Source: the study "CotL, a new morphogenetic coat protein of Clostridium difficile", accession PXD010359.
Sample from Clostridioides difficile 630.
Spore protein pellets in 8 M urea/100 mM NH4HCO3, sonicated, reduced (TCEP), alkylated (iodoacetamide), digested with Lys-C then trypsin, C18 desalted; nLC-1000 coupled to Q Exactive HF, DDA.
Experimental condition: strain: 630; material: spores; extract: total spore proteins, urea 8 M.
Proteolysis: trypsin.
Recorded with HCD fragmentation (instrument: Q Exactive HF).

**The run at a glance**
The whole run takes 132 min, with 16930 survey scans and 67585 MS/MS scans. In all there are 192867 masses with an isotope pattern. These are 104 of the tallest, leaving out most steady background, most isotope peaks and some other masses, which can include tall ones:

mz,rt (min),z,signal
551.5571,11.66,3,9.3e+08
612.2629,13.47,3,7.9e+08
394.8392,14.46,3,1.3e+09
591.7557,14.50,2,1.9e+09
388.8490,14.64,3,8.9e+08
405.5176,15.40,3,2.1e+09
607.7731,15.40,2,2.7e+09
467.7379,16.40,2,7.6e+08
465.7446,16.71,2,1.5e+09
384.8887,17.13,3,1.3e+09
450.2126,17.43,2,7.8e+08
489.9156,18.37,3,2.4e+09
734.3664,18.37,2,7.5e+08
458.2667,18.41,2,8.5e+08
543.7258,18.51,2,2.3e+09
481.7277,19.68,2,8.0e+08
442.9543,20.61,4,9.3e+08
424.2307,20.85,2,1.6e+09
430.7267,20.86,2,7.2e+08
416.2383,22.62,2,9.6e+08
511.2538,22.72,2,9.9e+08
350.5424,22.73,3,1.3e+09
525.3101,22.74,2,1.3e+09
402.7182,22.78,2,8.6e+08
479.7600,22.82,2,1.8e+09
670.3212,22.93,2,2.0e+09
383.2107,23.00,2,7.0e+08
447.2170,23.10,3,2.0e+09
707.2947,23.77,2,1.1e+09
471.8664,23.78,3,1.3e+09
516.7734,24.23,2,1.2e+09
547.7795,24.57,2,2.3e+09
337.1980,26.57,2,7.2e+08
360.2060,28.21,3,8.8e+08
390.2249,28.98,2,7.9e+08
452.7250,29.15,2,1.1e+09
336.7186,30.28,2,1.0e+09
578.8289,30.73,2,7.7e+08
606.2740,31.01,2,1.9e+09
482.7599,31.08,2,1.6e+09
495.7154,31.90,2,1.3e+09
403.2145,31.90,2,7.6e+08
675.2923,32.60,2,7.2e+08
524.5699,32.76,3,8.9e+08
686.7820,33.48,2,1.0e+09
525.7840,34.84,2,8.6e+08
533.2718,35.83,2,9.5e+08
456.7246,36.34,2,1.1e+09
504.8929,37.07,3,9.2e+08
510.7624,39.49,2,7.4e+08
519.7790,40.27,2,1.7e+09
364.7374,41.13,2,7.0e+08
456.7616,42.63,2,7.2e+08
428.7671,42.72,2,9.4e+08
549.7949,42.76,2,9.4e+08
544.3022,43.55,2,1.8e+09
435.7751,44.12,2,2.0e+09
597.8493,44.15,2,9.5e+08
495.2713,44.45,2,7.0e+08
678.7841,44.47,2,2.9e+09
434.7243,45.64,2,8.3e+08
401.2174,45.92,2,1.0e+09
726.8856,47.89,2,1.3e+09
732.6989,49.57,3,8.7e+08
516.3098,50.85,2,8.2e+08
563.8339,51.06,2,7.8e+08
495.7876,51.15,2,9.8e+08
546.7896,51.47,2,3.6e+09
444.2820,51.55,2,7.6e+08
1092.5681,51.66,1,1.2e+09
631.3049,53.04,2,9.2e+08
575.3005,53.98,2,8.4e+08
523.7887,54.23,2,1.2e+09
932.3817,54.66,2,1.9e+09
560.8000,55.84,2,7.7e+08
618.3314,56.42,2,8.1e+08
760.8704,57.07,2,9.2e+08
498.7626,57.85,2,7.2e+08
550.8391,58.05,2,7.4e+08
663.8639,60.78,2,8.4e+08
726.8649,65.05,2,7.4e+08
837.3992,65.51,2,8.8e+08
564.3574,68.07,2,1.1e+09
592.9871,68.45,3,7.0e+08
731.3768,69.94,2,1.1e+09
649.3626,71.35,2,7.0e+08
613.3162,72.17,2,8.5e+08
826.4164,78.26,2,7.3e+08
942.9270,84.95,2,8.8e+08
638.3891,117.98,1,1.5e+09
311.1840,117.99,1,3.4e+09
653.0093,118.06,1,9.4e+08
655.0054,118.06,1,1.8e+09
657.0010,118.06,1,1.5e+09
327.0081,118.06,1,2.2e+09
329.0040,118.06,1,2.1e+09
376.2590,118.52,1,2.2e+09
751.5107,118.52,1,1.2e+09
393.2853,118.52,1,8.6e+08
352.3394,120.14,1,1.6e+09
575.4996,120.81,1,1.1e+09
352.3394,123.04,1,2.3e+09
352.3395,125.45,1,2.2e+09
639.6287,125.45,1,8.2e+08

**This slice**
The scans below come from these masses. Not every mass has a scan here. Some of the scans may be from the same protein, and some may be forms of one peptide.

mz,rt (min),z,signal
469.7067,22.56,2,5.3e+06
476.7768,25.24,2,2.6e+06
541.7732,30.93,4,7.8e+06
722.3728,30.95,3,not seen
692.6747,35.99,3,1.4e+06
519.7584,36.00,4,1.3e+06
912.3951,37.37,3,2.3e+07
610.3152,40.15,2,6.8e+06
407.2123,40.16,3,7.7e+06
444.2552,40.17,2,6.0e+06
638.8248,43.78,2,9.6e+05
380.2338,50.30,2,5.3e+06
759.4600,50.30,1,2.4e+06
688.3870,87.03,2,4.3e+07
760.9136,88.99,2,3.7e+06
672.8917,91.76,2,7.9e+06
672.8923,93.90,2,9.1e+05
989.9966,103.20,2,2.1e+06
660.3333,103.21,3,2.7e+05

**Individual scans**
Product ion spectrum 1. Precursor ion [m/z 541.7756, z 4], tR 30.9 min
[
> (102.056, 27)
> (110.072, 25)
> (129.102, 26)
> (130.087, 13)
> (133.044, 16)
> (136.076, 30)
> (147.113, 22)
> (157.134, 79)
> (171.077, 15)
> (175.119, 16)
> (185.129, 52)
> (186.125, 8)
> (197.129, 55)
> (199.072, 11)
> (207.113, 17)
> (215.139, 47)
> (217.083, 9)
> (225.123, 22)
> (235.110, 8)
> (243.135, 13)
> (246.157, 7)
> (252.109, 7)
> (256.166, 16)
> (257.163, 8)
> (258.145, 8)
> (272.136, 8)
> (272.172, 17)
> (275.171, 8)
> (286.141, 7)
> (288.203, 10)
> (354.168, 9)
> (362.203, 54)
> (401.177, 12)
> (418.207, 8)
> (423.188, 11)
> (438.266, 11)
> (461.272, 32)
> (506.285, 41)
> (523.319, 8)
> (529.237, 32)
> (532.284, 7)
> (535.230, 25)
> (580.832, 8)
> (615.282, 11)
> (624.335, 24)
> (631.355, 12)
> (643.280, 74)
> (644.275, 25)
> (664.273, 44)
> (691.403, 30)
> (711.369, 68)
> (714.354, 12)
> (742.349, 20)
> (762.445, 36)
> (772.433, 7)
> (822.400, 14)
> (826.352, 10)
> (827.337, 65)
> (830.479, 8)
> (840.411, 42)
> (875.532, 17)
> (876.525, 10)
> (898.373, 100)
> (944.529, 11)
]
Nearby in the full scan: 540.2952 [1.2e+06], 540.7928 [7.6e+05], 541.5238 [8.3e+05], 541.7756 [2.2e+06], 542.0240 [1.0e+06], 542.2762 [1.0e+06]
Proposed peptide: RDEQNVC(cam)TDGLLAGKPHPR via the M+1 peak
Confidence in the match: very high
From: D-aminoacylase (CD630_31820, Q181U6)
Peak identities: 102.056 imm E, 110.072 imm H, 133.044 imm C(cam), 175.119 y1, 257.163 int(AGK), 272.136 b2, 272.172 y2, 286.141 int(DGL), 401.177 b3, 438.266 y8++, 506.285 y4, 523.319 y10++, 529.237 b4, 580.832 y11++, 615.282 a5, 631.355 y12++, 643.280 b5, 691.403 y6, 711.369 y13++, 714.354 a6, 742.349 b6, 762.445 y7, 875.532 y8

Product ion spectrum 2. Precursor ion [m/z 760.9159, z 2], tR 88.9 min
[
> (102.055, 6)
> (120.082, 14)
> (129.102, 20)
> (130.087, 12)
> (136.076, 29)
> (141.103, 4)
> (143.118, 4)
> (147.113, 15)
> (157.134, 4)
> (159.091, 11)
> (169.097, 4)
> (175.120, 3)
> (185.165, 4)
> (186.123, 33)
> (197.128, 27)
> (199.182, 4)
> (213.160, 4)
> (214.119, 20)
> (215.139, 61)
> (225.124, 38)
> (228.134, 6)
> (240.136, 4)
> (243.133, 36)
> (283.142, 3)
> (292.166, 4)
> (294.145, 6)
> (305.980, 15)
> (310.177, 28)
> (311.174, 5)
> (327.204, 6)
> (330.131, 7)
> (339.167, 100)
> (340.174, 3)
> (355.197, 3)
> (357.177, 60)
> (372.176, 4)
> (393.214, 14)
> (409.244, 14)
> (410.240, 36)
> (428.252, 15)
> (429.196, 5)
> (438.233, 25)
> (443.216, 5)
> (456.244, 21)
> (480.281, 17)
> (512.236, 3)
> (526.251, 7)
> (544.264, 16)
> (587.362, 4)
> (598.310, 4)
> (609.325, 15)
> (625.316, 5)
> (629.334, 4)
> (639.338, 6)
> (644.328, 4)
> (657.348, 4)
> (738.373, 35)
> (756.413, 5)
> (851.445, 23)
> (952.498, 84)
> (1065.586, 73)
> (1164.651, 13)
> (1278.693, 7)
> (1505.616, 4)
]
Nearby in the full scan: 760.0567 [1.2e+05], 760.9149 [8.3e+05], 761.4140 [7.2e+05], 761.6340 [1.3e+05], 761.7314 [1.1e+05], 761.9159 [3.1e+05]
Proposed peptide: ELNVLTIEEAVYK
Confidence in the match: very high
From: D-aminoacylase (CD630_31820, Q181U6)
Peak identities: 102.055 a1, 129.102 y1-H2O, 130.087 y1-NH3, 136.076 imm Y, 147.113 y1, 185.165 int(VL-CO), 186.123 int(NV-CO), 213.160 int(VL), 214.119 int(NV), 215.139 a2, 225.124 b2-H2O, 228.134 int(LN), 243.133 b2, 292.166 y2-H2O, 310.177 y2, 327.204 int(LNV), 330.131 int(EEA), 339.167 b3-H2O, 357.177 b3, 372.176 int(IEE), 409.244 y3, 428.252 a4, 429.196 int(EEAV), 438.233 b4-H2O, 443.216 int(IEEA), 456.244 b4, 480.281 y4, 609.325 y5, 738.373 y6, 851.445 y7, 952.498 y8, 1065.586 y9, 1164.651 y10, 1278.693 y11

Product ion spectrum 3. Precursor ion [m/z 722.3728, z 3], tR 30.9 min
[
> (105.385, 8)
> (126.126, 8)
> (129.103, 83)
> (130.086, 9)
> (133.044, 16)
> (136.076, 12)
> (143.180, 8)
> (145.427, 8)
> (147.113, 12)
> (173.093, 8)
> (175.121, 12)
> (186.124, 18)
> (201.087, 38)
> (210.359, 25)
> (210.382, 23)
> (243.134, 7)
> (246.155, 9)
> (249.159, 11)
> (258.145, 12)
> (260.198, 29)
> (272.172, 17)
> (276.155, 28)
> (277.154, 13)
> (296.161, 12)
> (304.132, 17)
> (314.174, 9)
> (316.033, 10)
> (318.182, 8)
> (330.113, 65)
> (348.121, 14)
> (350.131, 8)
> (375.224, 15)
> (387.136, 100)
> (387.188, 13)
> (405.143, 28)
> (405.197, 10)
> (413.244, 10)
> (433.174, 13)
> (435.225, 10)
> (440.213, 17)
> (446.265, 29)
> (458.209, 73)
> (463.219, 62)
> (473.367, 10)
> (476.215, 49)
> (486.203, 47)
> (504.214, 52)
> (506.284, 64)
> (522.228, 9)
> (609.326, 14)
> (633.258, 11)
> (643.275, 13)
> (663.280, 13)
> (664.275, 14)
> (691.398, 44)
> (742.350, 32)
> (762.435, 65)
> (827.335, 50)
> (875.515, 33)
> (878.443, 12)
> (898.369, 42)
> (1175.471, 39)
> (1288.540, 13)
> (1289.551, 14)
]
Proposed peptide: RDEQNVC(cam)TDGLLAGKPHPR via the M+2 peak
Confidence in the match: high
From: D-aminoacylase (CD630_31820, Q181U6)
Peak identities: 133.044 imm C(cam), 175.121 y1, 272.172 y2, 387.188 int(TDGL), 506.284 y4, 643.275 b5, 691.398 y6, 742.350 b6, 762.435 y7, 875.515 y8, 1175.471 b10, 1288.540 b11, 1289.551 b11 13C

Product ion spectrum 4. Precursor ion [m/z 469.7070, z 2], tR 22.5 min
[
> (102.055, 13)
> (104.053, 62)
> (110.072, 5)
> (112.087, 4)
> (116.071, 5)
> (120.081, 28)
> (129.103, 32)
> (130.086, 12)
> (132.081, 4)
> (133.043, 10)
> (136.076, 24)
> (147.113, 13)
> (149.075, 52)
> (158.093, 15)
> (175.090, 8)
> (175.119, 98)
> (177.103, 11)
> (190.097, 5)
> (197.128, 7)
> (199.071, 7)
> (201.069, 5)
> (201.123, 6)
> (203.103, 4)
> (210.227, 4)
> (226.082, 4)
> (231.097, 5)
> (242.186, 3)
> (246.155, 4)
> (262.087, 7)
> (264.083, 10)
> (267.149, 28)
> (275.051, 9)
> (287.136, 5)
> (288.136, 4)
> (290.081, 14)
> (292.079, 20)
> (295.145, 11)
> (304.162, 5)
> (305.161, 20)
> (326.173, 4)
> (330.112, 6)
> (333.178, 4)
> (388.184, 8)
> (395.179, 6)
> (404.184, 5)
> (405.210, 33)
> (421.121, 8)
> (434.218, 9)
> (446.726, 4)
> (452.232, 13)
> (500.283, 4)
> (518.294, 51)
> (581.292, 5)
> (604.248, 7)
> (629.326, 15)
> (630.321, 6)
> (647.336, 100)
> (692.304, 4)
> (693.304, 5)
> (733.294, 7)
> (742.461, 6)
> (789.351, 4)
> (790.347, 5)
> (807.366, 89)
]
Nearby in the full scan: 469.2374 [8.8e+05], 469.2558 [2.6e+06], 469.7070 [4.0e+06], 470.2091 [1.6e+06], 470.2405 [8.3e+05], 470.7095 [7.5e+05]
Proposed peptide: MC(cam)EITER
Confidence in the match: very high
From: D-aminoacylase (CD630_31820, Q181U6)
Peak identities: 102.055 imm E, 104.053 imm M, 112.087 imm R-NH3, 133.043 imm C(cam), 158.093 y1-NH3, 175.119 y1, 203.103 int(TE-CO), 231.097 int(TE), 262.087 int(C(cam)E-CO), 264.083 a2, 287.136 y2-NH3, 290.081 int(C(cam)E), 292.079 b2, 304.162 y2, 388.184 y3-NH3, 395.179 y6-H2O++, 404.184 y6++, 405.210 y3, 421.121 b3, 500.283 y4-H2O, 518.294 y4, 629.326 y5-H2O, 647.336 y5, 789.351 y6-H2O, 790.347 y6-NH3, 807.366 y6

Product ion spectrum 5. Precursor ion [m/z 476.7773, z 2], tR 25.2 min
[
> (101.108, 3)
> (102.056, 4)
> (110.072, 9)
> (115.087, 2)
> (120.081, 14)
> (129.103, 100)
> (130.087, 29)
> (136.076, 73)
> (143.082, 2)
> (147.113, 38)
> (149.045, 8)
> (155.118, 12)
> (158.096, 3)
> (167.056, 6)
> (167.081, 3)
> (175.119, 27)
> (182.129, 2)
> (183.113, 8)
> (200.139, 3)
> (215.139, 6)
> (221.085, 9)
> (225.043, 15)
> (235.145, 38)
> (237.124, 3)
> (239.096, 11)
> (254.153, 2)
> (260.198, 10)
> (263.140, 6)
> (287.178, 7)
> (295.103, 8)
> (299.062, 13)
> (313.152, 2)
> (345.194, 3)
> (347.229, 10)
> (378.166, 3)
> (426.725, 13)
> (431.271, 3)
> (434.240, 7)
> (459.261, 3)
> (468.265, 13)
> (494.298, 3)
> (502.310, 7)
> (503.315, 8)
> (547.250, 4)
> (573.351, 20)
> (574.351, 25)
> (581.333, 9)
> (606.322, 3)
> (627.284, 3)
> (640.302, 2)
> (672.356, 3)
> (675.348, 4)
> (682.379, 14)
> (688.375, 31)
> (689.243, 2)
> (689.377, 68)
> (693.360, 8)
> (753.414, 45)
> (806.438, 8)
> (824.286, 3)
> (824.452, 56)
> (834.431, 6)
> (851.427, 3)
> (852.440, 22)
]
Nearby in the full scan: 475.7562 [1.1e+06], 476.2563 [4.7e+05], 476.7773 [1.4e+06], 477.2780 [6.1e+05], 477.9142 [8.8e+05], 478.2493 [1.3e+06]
Proposed peptide: KAATSFSIK
Confidence in the match: very high
From: D-aminoacylase (CD630_31820, Q181U6)
Peak identities: 101.108 a1, 120.081 imm F, 129.103 y1-H2O, 130.087 y1-NH3, 147.113 y1, 182.129 b2-H2O, 183.113 b2-NH3, 200.139 b2, 254.153 b3-NH3, 260.198 y2, 347.229 y3, 459.261 b5, 468.265 p-NH3++, 494.298 y4, 581.333 y5, 606.322 b6, 675.348 b7-H2O, 682.379 y6, 693.360 b7, 753.414 y7, 806.438 b8, 824.452 y8

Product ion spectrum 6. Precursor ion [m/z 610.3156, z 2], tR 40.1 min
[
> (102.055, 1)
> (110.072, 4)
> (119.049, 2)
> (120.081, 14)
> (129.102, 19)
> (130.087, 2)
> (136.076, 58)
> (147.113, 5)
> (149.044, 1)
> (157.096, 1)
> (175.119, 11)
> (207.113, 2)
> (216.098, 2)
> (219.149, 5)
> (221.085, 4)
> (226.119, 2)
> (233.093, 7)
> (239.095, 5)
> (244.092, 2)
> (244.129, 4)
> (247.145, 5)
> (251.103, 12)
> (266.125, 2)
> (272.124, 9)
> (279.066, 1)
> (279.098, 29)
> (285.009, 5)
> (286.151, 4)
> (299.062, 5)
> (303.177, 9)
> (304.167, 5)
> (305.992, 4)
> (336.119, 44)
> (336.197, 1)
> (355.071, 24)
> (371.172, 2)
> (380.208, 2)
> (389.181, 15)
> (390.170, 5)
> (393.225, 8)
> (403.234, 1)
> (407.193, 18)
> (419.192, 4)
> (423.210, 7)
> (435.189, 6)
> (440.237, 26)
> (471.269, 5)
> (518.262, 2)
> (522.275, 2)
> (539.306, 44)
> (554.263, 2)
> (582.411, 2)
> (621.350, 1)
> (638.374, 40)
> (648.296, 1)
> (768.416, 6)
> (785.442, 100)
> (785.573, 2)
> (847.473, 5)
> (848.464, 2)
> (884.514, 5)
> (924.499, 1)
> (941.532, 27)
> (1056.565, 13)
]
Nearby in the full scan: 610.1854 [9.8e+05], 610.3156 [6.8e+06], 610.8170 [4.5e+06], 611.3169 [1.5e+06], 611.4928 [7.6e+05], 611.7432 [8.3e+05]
Proposed peptide: YDGVFVVHQR
Confidence in the match: very high
From: D-aminoacylase (CD630_31820, Q181U6)
Peak identities: 110.072 imm H, 120.081 imm F, 129.102 int(GV-CO), 136.076 imm Y, 157.096 int(GV), 175.119 y1, 219.149 int(VF-CO), 247.145 int(VF), 251.103 a2, 266.125 int(HQ), 272.124 int(DGV), 279.098 b2, 286.151 y2-NH3, 303.177 y2, 304.167 int(GVF), 336.119 b3, 393.225 y6++, 403.234 int(GVFV), 407.193 a4, 419.192 int(DGVF), 423.210 y3-NH3, 435.189 b4, 440.237 y3, 471.269 y8++, 522.275 y4-NH3, 539.306 y4, 621.350 y5-NH3, 638.374 y5, 768.416 y6-NH3, 785.442 y6, 884.514 y7, 924.499 y8-NH3, 941.532 y8, 1056.565 y9

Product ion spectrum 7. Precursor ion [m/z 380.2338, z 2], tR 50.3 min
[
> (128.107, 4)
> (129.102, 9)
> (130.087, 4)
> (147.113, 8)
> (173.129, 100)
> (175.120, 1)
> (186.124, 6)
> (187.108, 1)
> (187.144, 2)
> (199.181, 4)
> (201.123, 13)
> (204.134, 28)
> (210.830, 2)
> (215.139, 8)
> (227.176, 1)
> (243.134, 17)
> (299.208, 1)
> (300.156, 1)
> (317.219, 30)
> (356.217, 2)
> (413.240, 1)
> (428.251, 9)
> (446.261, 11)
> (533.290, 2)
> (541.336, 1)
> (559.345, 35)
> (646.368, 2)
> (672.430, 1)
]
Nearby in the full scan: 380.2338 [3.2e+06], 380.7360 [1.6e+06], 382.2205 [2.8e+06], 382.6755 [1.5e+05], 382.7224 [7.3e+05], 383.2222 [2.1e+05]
Proposed peptide: SLLEIGK
Confidence in the match: very high
From: D-aminoacylase (CD630_31820, Q181U6)
Peak identities: 129.102 y1-H2O, 130.087 y1-NH3, 147.113 y1, 173.129 a2, 186.124 y2-H2O, 187.108 y2-NH3, 199.181 int(LL-CO), 201.123 b2, 204.134 y2, 215.139 int(LE-CO), 227.176 int(LL), 243.134 int(LE), 299.208 y3-H2O, 300.156 int(EIG), 317.219 y3, 356.217 int(LLE), 413.240 int(LEIG), 428.251 y4-H2O, 446.261 y4, 541.336 y5-H2O, 559.345 y5, 672.430 y6

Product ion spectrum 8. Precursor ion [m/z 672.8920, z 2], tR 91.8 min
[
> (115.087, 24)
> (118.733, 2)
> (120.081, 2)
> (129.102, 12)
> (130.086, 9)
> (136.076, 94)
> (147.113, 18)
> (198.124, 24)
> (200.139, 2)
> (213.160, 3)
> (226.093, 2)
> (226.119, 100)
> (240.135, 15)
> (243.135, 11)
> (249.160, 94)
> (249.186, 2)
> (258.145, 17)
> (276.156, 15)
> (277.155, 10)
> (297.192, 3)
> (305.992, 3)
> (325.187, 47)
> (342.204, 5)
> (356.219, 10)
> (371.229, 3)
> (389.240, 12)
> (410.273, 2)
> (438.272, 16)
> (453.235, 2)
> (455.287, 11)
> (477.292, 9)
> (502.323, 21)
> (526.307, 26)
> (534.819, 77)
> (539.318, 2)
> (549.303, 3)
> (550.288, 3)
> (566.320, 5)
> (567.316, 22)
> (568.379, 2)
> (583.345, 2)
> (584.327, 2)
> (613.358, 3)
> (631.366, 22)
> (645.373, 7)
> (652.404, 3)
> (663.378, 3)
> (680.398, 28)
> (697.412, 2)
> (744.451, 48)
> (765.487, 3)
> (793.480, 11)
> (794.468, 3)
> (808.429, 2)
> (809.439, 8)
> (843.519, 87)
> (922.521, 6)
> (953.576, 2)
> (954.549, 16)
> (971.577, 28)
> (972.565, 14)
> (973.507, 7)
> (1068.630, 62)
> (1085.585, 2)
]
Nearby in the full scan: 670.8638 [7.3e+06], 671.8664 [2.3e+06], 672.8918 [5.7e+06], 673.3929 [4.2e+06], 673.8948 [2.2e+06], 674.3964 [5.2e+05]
Proposed peptide: YIPQVIELLEK
Confidence in the match: very high
From: D-aminoacylase (CD630_31820, Q181U6)
Peak identities: 129.102 y1-H2O, 130.086 y1-NH3, 136.076 imm Y, 147.113 y1, 198.124 int(PQ-CO), 213.160 int(VI), 226.119 int(PQ), 243.135 int(IE), 249.160 a2, 258.145 y2-H2O, 276.156 y2, 277.155 b2, 325.187 int(PQV), 342.204 int(VIE), 356.219 int(IEL), 371.229 y3-H2O, 389.240 y3, 438.272 int(IPQV), 455.287 int(VIEL), 477.292 y8-H2O++, 502.323 y4, 526.307 y9-NH3++, 534.819 y9++, 567.316 int(PQVIE), 613.358 y5-H2O, 631.366 y5, 680.398 int(PQVIEL), 744.451 y6, 843.519 y7, 953.576 y8-H2O, 954.549 y8-NH3, 971.577 y8, 1068.630 y9

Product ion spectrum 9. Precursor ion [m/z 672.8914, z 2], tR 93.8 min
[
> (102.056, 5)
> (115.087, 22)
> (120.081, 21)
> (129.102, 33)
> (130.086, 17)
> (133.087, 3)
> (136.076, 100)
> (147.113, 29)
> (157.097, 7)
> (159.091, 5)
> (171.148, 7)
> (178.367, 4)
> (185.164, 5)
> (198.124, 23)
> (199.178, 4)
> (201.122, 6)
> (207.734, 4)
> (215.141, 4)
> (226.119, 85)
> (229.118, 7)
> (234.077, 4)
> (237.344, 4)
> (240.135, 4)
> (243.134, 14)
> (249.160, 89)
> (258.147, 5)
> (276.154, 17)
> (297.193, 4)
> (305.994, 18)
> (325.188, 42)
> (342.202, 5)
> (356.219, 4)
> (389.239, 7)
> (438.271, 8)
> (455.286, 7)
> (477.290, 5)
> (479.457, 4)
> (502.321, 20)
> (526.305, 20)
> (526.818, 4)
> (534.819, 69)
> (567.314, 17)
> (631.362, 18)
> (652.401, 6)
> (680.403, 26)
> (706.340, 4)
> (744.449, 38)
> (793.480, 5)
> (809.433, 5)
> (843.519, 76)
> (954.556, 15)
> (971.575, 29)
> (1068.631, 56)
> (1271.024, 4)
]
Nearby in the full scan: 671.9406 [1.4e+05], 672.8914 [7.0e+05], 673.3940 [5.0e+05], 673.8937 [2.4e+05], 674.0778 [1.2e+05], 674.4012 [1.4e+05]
The same precursor as scan 8, but 2 min later. Shared peaks include that scan's y3, y4, y5, y6, y7, y8, y9 and y9++.
Proposed peptide: YIPQVIELLEK
Confidence in the match: very high
From: D-aminoacylase (CD630_31820, Q181U6)
Peak identities: 102.056 imm E, 129.102 y1-H2O, 130.086 y1-NH3, 136.076 imm Y, 147.113 y1, 198.124 int(PQ-CO), 215.141 int(IE-CO), 226.119 int(PQ), 243.134 int(IE), 249.160 a2, 258.147 y2-H2O, 276.154 y2, 325.188 int(PQV), 342.202 int(VIE), 356.219 int(IEL), 389.239 y3, 438.271 int(IPQV), 455.286 int(VIEL), 477.290 y8-H2O++, 502.321 y4, 526.305 y9-NH3++, 534.819 y9++, 567.314 int(PQVIE), 631.362 y5, 744.449 y6, 843.519 y7, 954.556 y8-NH3, 971.575 y8, 1068.631 y9

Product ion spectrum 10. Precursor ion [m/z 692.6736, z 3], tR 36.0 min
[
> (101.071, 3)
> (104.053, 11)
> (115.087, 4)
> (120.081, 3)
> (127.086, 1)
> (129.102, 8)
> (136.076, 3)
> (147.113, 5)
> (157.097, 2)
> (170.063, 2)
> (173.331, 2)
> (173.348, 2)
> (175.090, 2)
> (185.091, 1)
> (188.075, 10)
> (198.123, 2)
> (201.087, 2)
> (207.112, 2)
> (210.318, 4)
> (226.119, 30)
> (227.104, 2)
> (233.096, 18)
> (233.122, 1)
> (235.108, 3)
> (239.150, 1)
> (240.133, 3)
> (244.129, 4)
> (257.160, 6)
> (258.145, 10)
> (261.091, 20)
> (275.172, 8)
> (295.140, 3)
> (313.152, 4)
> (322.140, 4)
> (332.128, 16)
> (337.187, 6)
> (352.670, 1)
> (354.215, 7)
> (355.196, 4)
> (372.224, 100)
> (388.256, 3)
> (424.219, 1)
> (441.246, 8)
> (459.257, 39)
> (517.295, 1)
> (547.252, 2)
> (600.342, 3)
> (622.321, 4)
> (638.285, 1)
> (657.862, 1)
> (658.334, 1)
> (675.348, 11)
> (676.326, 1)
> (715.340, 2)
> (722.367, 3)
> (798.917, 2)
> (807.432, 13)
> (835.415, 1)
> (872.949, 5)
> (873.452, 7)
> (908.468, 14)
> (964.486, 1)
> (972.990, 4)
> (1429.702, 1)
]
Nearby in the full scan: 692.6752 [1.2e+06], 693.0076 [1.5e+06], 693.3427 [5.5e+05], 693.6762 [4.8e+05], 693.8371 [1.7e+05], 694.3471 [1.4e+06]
Proposed peptide: MEAMGLEDRPATKEEIQK
Confidence in the match: very high
From: D-aminoacylase (CD630_31820, Q181U6)
Peak identities: 101.071 imm Q, 104.053 imm M, 129.102 y1-H2O, 147.113 y1, 233.096 a2, 257.160 y2-H2O, 258.145 y2-NH3, 261.091 b2, 275.172 y2, 332.128 b3, 388.256 y3, 517.295 y4, 600.342 y10++, 798.917 y14-NH3++, 807.432 y14++, 872.949 y15++, 873.452 y15++ 13C, 908.468 y16++, 972.990 y17++

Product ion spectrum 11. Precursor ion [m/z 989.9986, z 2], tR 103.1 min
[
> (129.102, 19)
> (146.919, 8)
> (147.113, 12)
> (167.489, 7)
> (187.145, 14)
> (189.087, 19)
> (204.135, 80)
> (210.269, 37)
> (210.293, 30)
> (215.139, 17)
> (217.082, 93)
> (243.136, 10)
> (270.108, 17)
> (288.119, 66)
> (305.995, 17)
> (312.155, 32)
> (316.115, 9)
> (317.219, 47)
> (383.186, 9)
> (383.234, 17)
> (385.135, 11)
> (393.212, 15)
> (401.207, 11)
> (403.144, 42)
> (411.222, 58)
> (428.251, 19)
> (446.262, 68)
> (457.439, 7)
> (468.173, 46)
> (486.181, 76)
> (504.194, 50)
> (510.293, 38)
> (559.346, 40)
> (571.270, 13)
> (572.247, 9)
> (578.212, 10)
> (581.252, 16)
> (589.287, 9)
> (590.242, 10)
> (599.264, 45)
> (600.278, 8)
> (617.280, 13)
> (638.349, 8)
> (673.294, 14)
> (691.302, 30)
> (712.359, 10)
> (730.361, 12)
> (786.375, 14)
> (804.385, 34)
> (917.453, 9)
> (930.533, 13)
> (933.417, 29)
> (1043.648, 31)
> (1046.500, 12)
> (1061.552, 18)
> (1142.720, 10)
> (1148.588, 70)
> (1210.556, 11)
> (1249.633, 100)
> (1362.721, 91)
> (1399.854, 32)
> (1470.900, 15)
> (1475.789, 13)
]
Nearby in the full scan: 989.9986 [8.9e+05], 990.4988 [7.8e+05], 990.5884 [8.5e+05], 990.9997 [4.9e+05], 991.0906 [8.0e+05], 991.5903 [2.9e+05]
Proposed peptide: SEADTILTSMEEIIEIGK
Confidence in the match: very high
From: D-aminoacylase (CD630_31820, Q181U6)
Peak identities: 129.102 y1-H2O, 147.113 y1, 187.145 int(TI-CO), 189.087 a2, 204.135 y2, 215.139 int(TI), 217.082 b2, 243.136 int(EI), 270.108 b3-H2O, 288.119 b3, 316.115 int(EAD), 317.219 y3, 385.135 b4-H2O, 403.144 b4, 428.251 y4-H2O, 446.262 y4, 486.181 b5-H2O, 504.194 b5, 559.346 y5, 589.287 a6, 599.264 b6-H2O, 617.280 b6, 712.359 b7-H2O, 730.361 b7, 1061.552 y9, 1148.588 y10, 1249.633 y11, 1362.721 y12, 1475.789 y13

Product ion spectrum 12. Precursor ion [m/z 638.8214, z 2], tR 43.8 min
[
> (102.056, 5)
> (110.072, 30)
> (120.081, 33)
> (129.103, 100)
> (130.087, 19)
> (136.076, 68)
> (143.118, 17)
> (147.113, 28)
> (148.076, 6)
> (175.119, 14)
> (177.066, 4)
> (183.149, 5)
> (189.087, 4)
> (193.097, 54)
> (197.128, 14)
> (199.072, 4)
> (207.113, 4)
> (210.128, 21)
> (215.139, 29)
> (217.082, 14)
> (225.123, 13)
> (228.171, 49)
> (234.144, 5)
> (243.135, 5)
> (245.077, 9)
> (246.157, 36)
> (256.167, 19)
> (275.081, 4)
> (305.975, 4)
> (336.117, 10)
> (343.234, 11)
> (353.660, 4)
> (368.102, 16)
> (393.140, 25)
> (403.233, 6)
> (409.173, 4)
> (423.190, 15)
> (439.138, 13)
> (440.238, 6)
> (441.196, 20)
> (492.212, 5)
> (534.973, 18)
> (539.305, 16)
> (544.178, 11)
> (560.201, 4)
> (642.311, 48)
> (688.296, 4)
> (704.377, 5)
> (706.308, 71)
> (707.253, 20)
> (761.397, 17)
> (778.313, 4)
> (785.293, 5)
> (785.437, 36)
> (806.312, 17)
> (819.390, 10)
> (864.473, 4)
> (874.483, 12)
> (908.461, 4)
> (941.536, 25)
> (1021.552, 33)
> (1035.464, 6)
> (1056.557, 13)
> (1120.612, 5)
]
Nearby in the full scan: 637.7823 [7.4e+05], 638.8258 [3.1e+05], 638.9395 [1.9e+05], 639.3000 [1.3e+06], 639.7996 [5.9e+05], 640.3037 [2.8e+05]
Against scan 6, this peptide measures about 57.01 Da heavier. Shared peaks include that scan's y1, y3, y4, y6, y8 and y9. Moved by the same mass: that scan's b2 to 336.117, b3 to 393.140, b4 to 492.212.
Proposed peptide: (cam)-YDGVFVVHQR
Confidence in the match: high
From: D-aminoacylase (CD630_31820, Q181U6)
Peak identities: 110.072 imm H, 120.081 imm F, 136.076 imm Y, 175.119 y1, 193.097 a1, 336.117 b2, 393.140 b3, 403.233 int(GVFV), 440.238 y3, 492.212 b4, 539.305 y4, 785.437 y6, 819.390 b7-H2O, 941.536 y8, 1056.557 y9

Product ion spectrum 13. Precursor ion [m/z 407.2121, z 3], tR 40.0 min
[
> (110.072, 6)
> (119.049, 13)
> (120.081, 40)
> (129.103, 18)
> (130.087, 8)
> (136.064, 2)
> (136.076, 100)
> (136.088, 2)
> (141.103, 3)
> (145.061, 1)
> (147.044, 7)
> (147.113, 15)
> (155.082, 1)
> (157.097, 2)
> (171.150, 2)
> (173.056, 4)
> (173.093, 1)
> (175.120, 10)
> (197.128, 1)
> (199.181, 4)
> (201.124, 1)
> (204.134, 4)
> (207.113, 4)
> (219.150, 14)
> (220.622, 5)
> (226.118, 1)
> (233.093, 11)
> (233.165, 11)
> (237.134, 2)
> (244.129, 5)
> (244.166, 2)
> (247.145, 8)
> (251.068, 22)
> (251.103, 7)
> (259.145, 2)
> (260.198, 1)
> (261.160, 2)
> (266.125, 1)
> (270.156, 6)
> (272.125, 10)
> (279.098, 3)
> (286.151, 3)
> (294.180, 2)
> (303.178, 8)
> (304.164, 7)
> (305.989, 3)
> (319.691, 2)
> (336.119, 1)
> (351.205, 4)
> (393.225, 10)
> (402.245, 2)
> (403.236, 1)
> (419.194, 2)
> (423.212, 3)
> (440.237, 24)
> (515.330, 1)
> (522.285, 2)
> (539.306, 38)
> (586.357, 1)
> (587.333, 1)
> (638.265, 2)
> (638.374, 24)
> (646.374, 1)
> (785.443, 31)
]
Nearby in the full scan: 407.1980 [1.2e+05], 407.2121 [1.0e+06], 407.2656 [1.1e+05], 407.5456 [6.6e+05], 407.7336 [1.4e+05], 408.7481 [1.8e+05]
Same neutral mass as scan 6, at another charge and at about the same time. Shared peaks include scan 6's b3, y1, y2, y3, y4, y5, y6 and y6++.
Proposed peptide: YDGVFVVHQR
Confidence in the match: very high
From: D-aminoacylase (CD630_31820, Q181U6)
Peak identities: 110.072 imm H, 120.081 imm F, 129.103 int(GV-CO), 136.076 imm Y, 145.061 int(DG-CO), 157.097 int(GV), 173.056 int(DG), 175.120 y1, 219.150 int(VF-CO), 220.622 y3++, 237.134 int(VH), 247.145 int(VF), 251.103 a2, 266.125 int(HQ), 270.156 y4++, 272.125 int(DGV), 279.098 b2, 286.151 y2-NH3, 303.178 y2, 304.164 int(GVF), 319.691 y5++, 336.119 b3, 393.225 y6++, 403.236 int(GVFV), 419.194 int(DGVF), 423.212 y3-NH3, 440.237 y3, 539.306 y4, 638.374 y5, 785.443 y6

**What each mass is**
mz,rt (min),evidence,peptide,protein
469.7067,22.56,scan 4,MC(cam)EITER,D-aminoacylase (Q181U6)
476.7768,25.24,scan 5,KAATSFSIK,D-aminoacylase (Q181U6)
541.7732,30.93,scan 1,RDEQNVC(cam)TDGLLAGKPHPR via the M+1 peak,D-aminoacylase (Q181U6)
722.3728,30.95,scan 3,RDEQNVC(cam)TDGLLAGKPHPR via the M+2 peak,D-aminoacylase (Q181U6)
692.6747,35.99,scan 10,MEAMGLEDRPATKEEIQK,D-aminoacylase (Q181U6)
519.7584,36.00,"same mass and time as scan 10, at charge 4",MEAMGLEDRPATKEEIQK,D-aminoacylase (Q181U6)
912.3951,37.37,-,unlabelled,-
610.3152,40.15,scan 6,YDGVFVVHQR,D-aminoacylase (Q181U6)
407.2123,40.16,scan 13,YDGVFVVHQR,D-aminoacylase (Q181U6)
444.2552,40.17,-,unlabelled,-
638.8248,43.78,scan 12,(cam)-YDGVFVVHQR,D-aminoacylase (Q181U6)
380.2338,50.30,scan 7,SLLEIGK,D-aminoacylase (Q181U6)
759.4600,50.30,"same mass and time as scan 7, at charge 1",SLLEIGK,D-aminoacylase (Q181U6)
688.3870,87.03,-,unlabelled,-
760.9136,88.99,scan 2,ELNVLTIEEAVYK,D-aminoacylase (Q181U6)
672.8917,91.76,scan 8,YIPQVIELLEK,D-aminoacylase (Q181U6)
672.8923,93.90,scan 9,YIPQVIELLEK,D-aminoacylase (Q181U6)
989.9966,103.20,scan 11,SEADTILTSMEEIIEIGK,D-aminoacylase (Q181U6)
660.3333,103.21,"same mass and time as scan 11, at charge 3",SEADTILTSMEEIIEIGK,D-aminoacylase (Q181U6)

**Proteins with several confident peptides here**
- Scans 1, 2, 3, 4, 5, 6, 7, 8, 9, 10, 11, 12 and 13: 9 peptides of D-aminoacylase (CD630_31820, Q181U6). These scans cover residues 152-176, 212-239, 260-270, 361-367, 406-424, 439-451 and 455-463 of its 527 residues.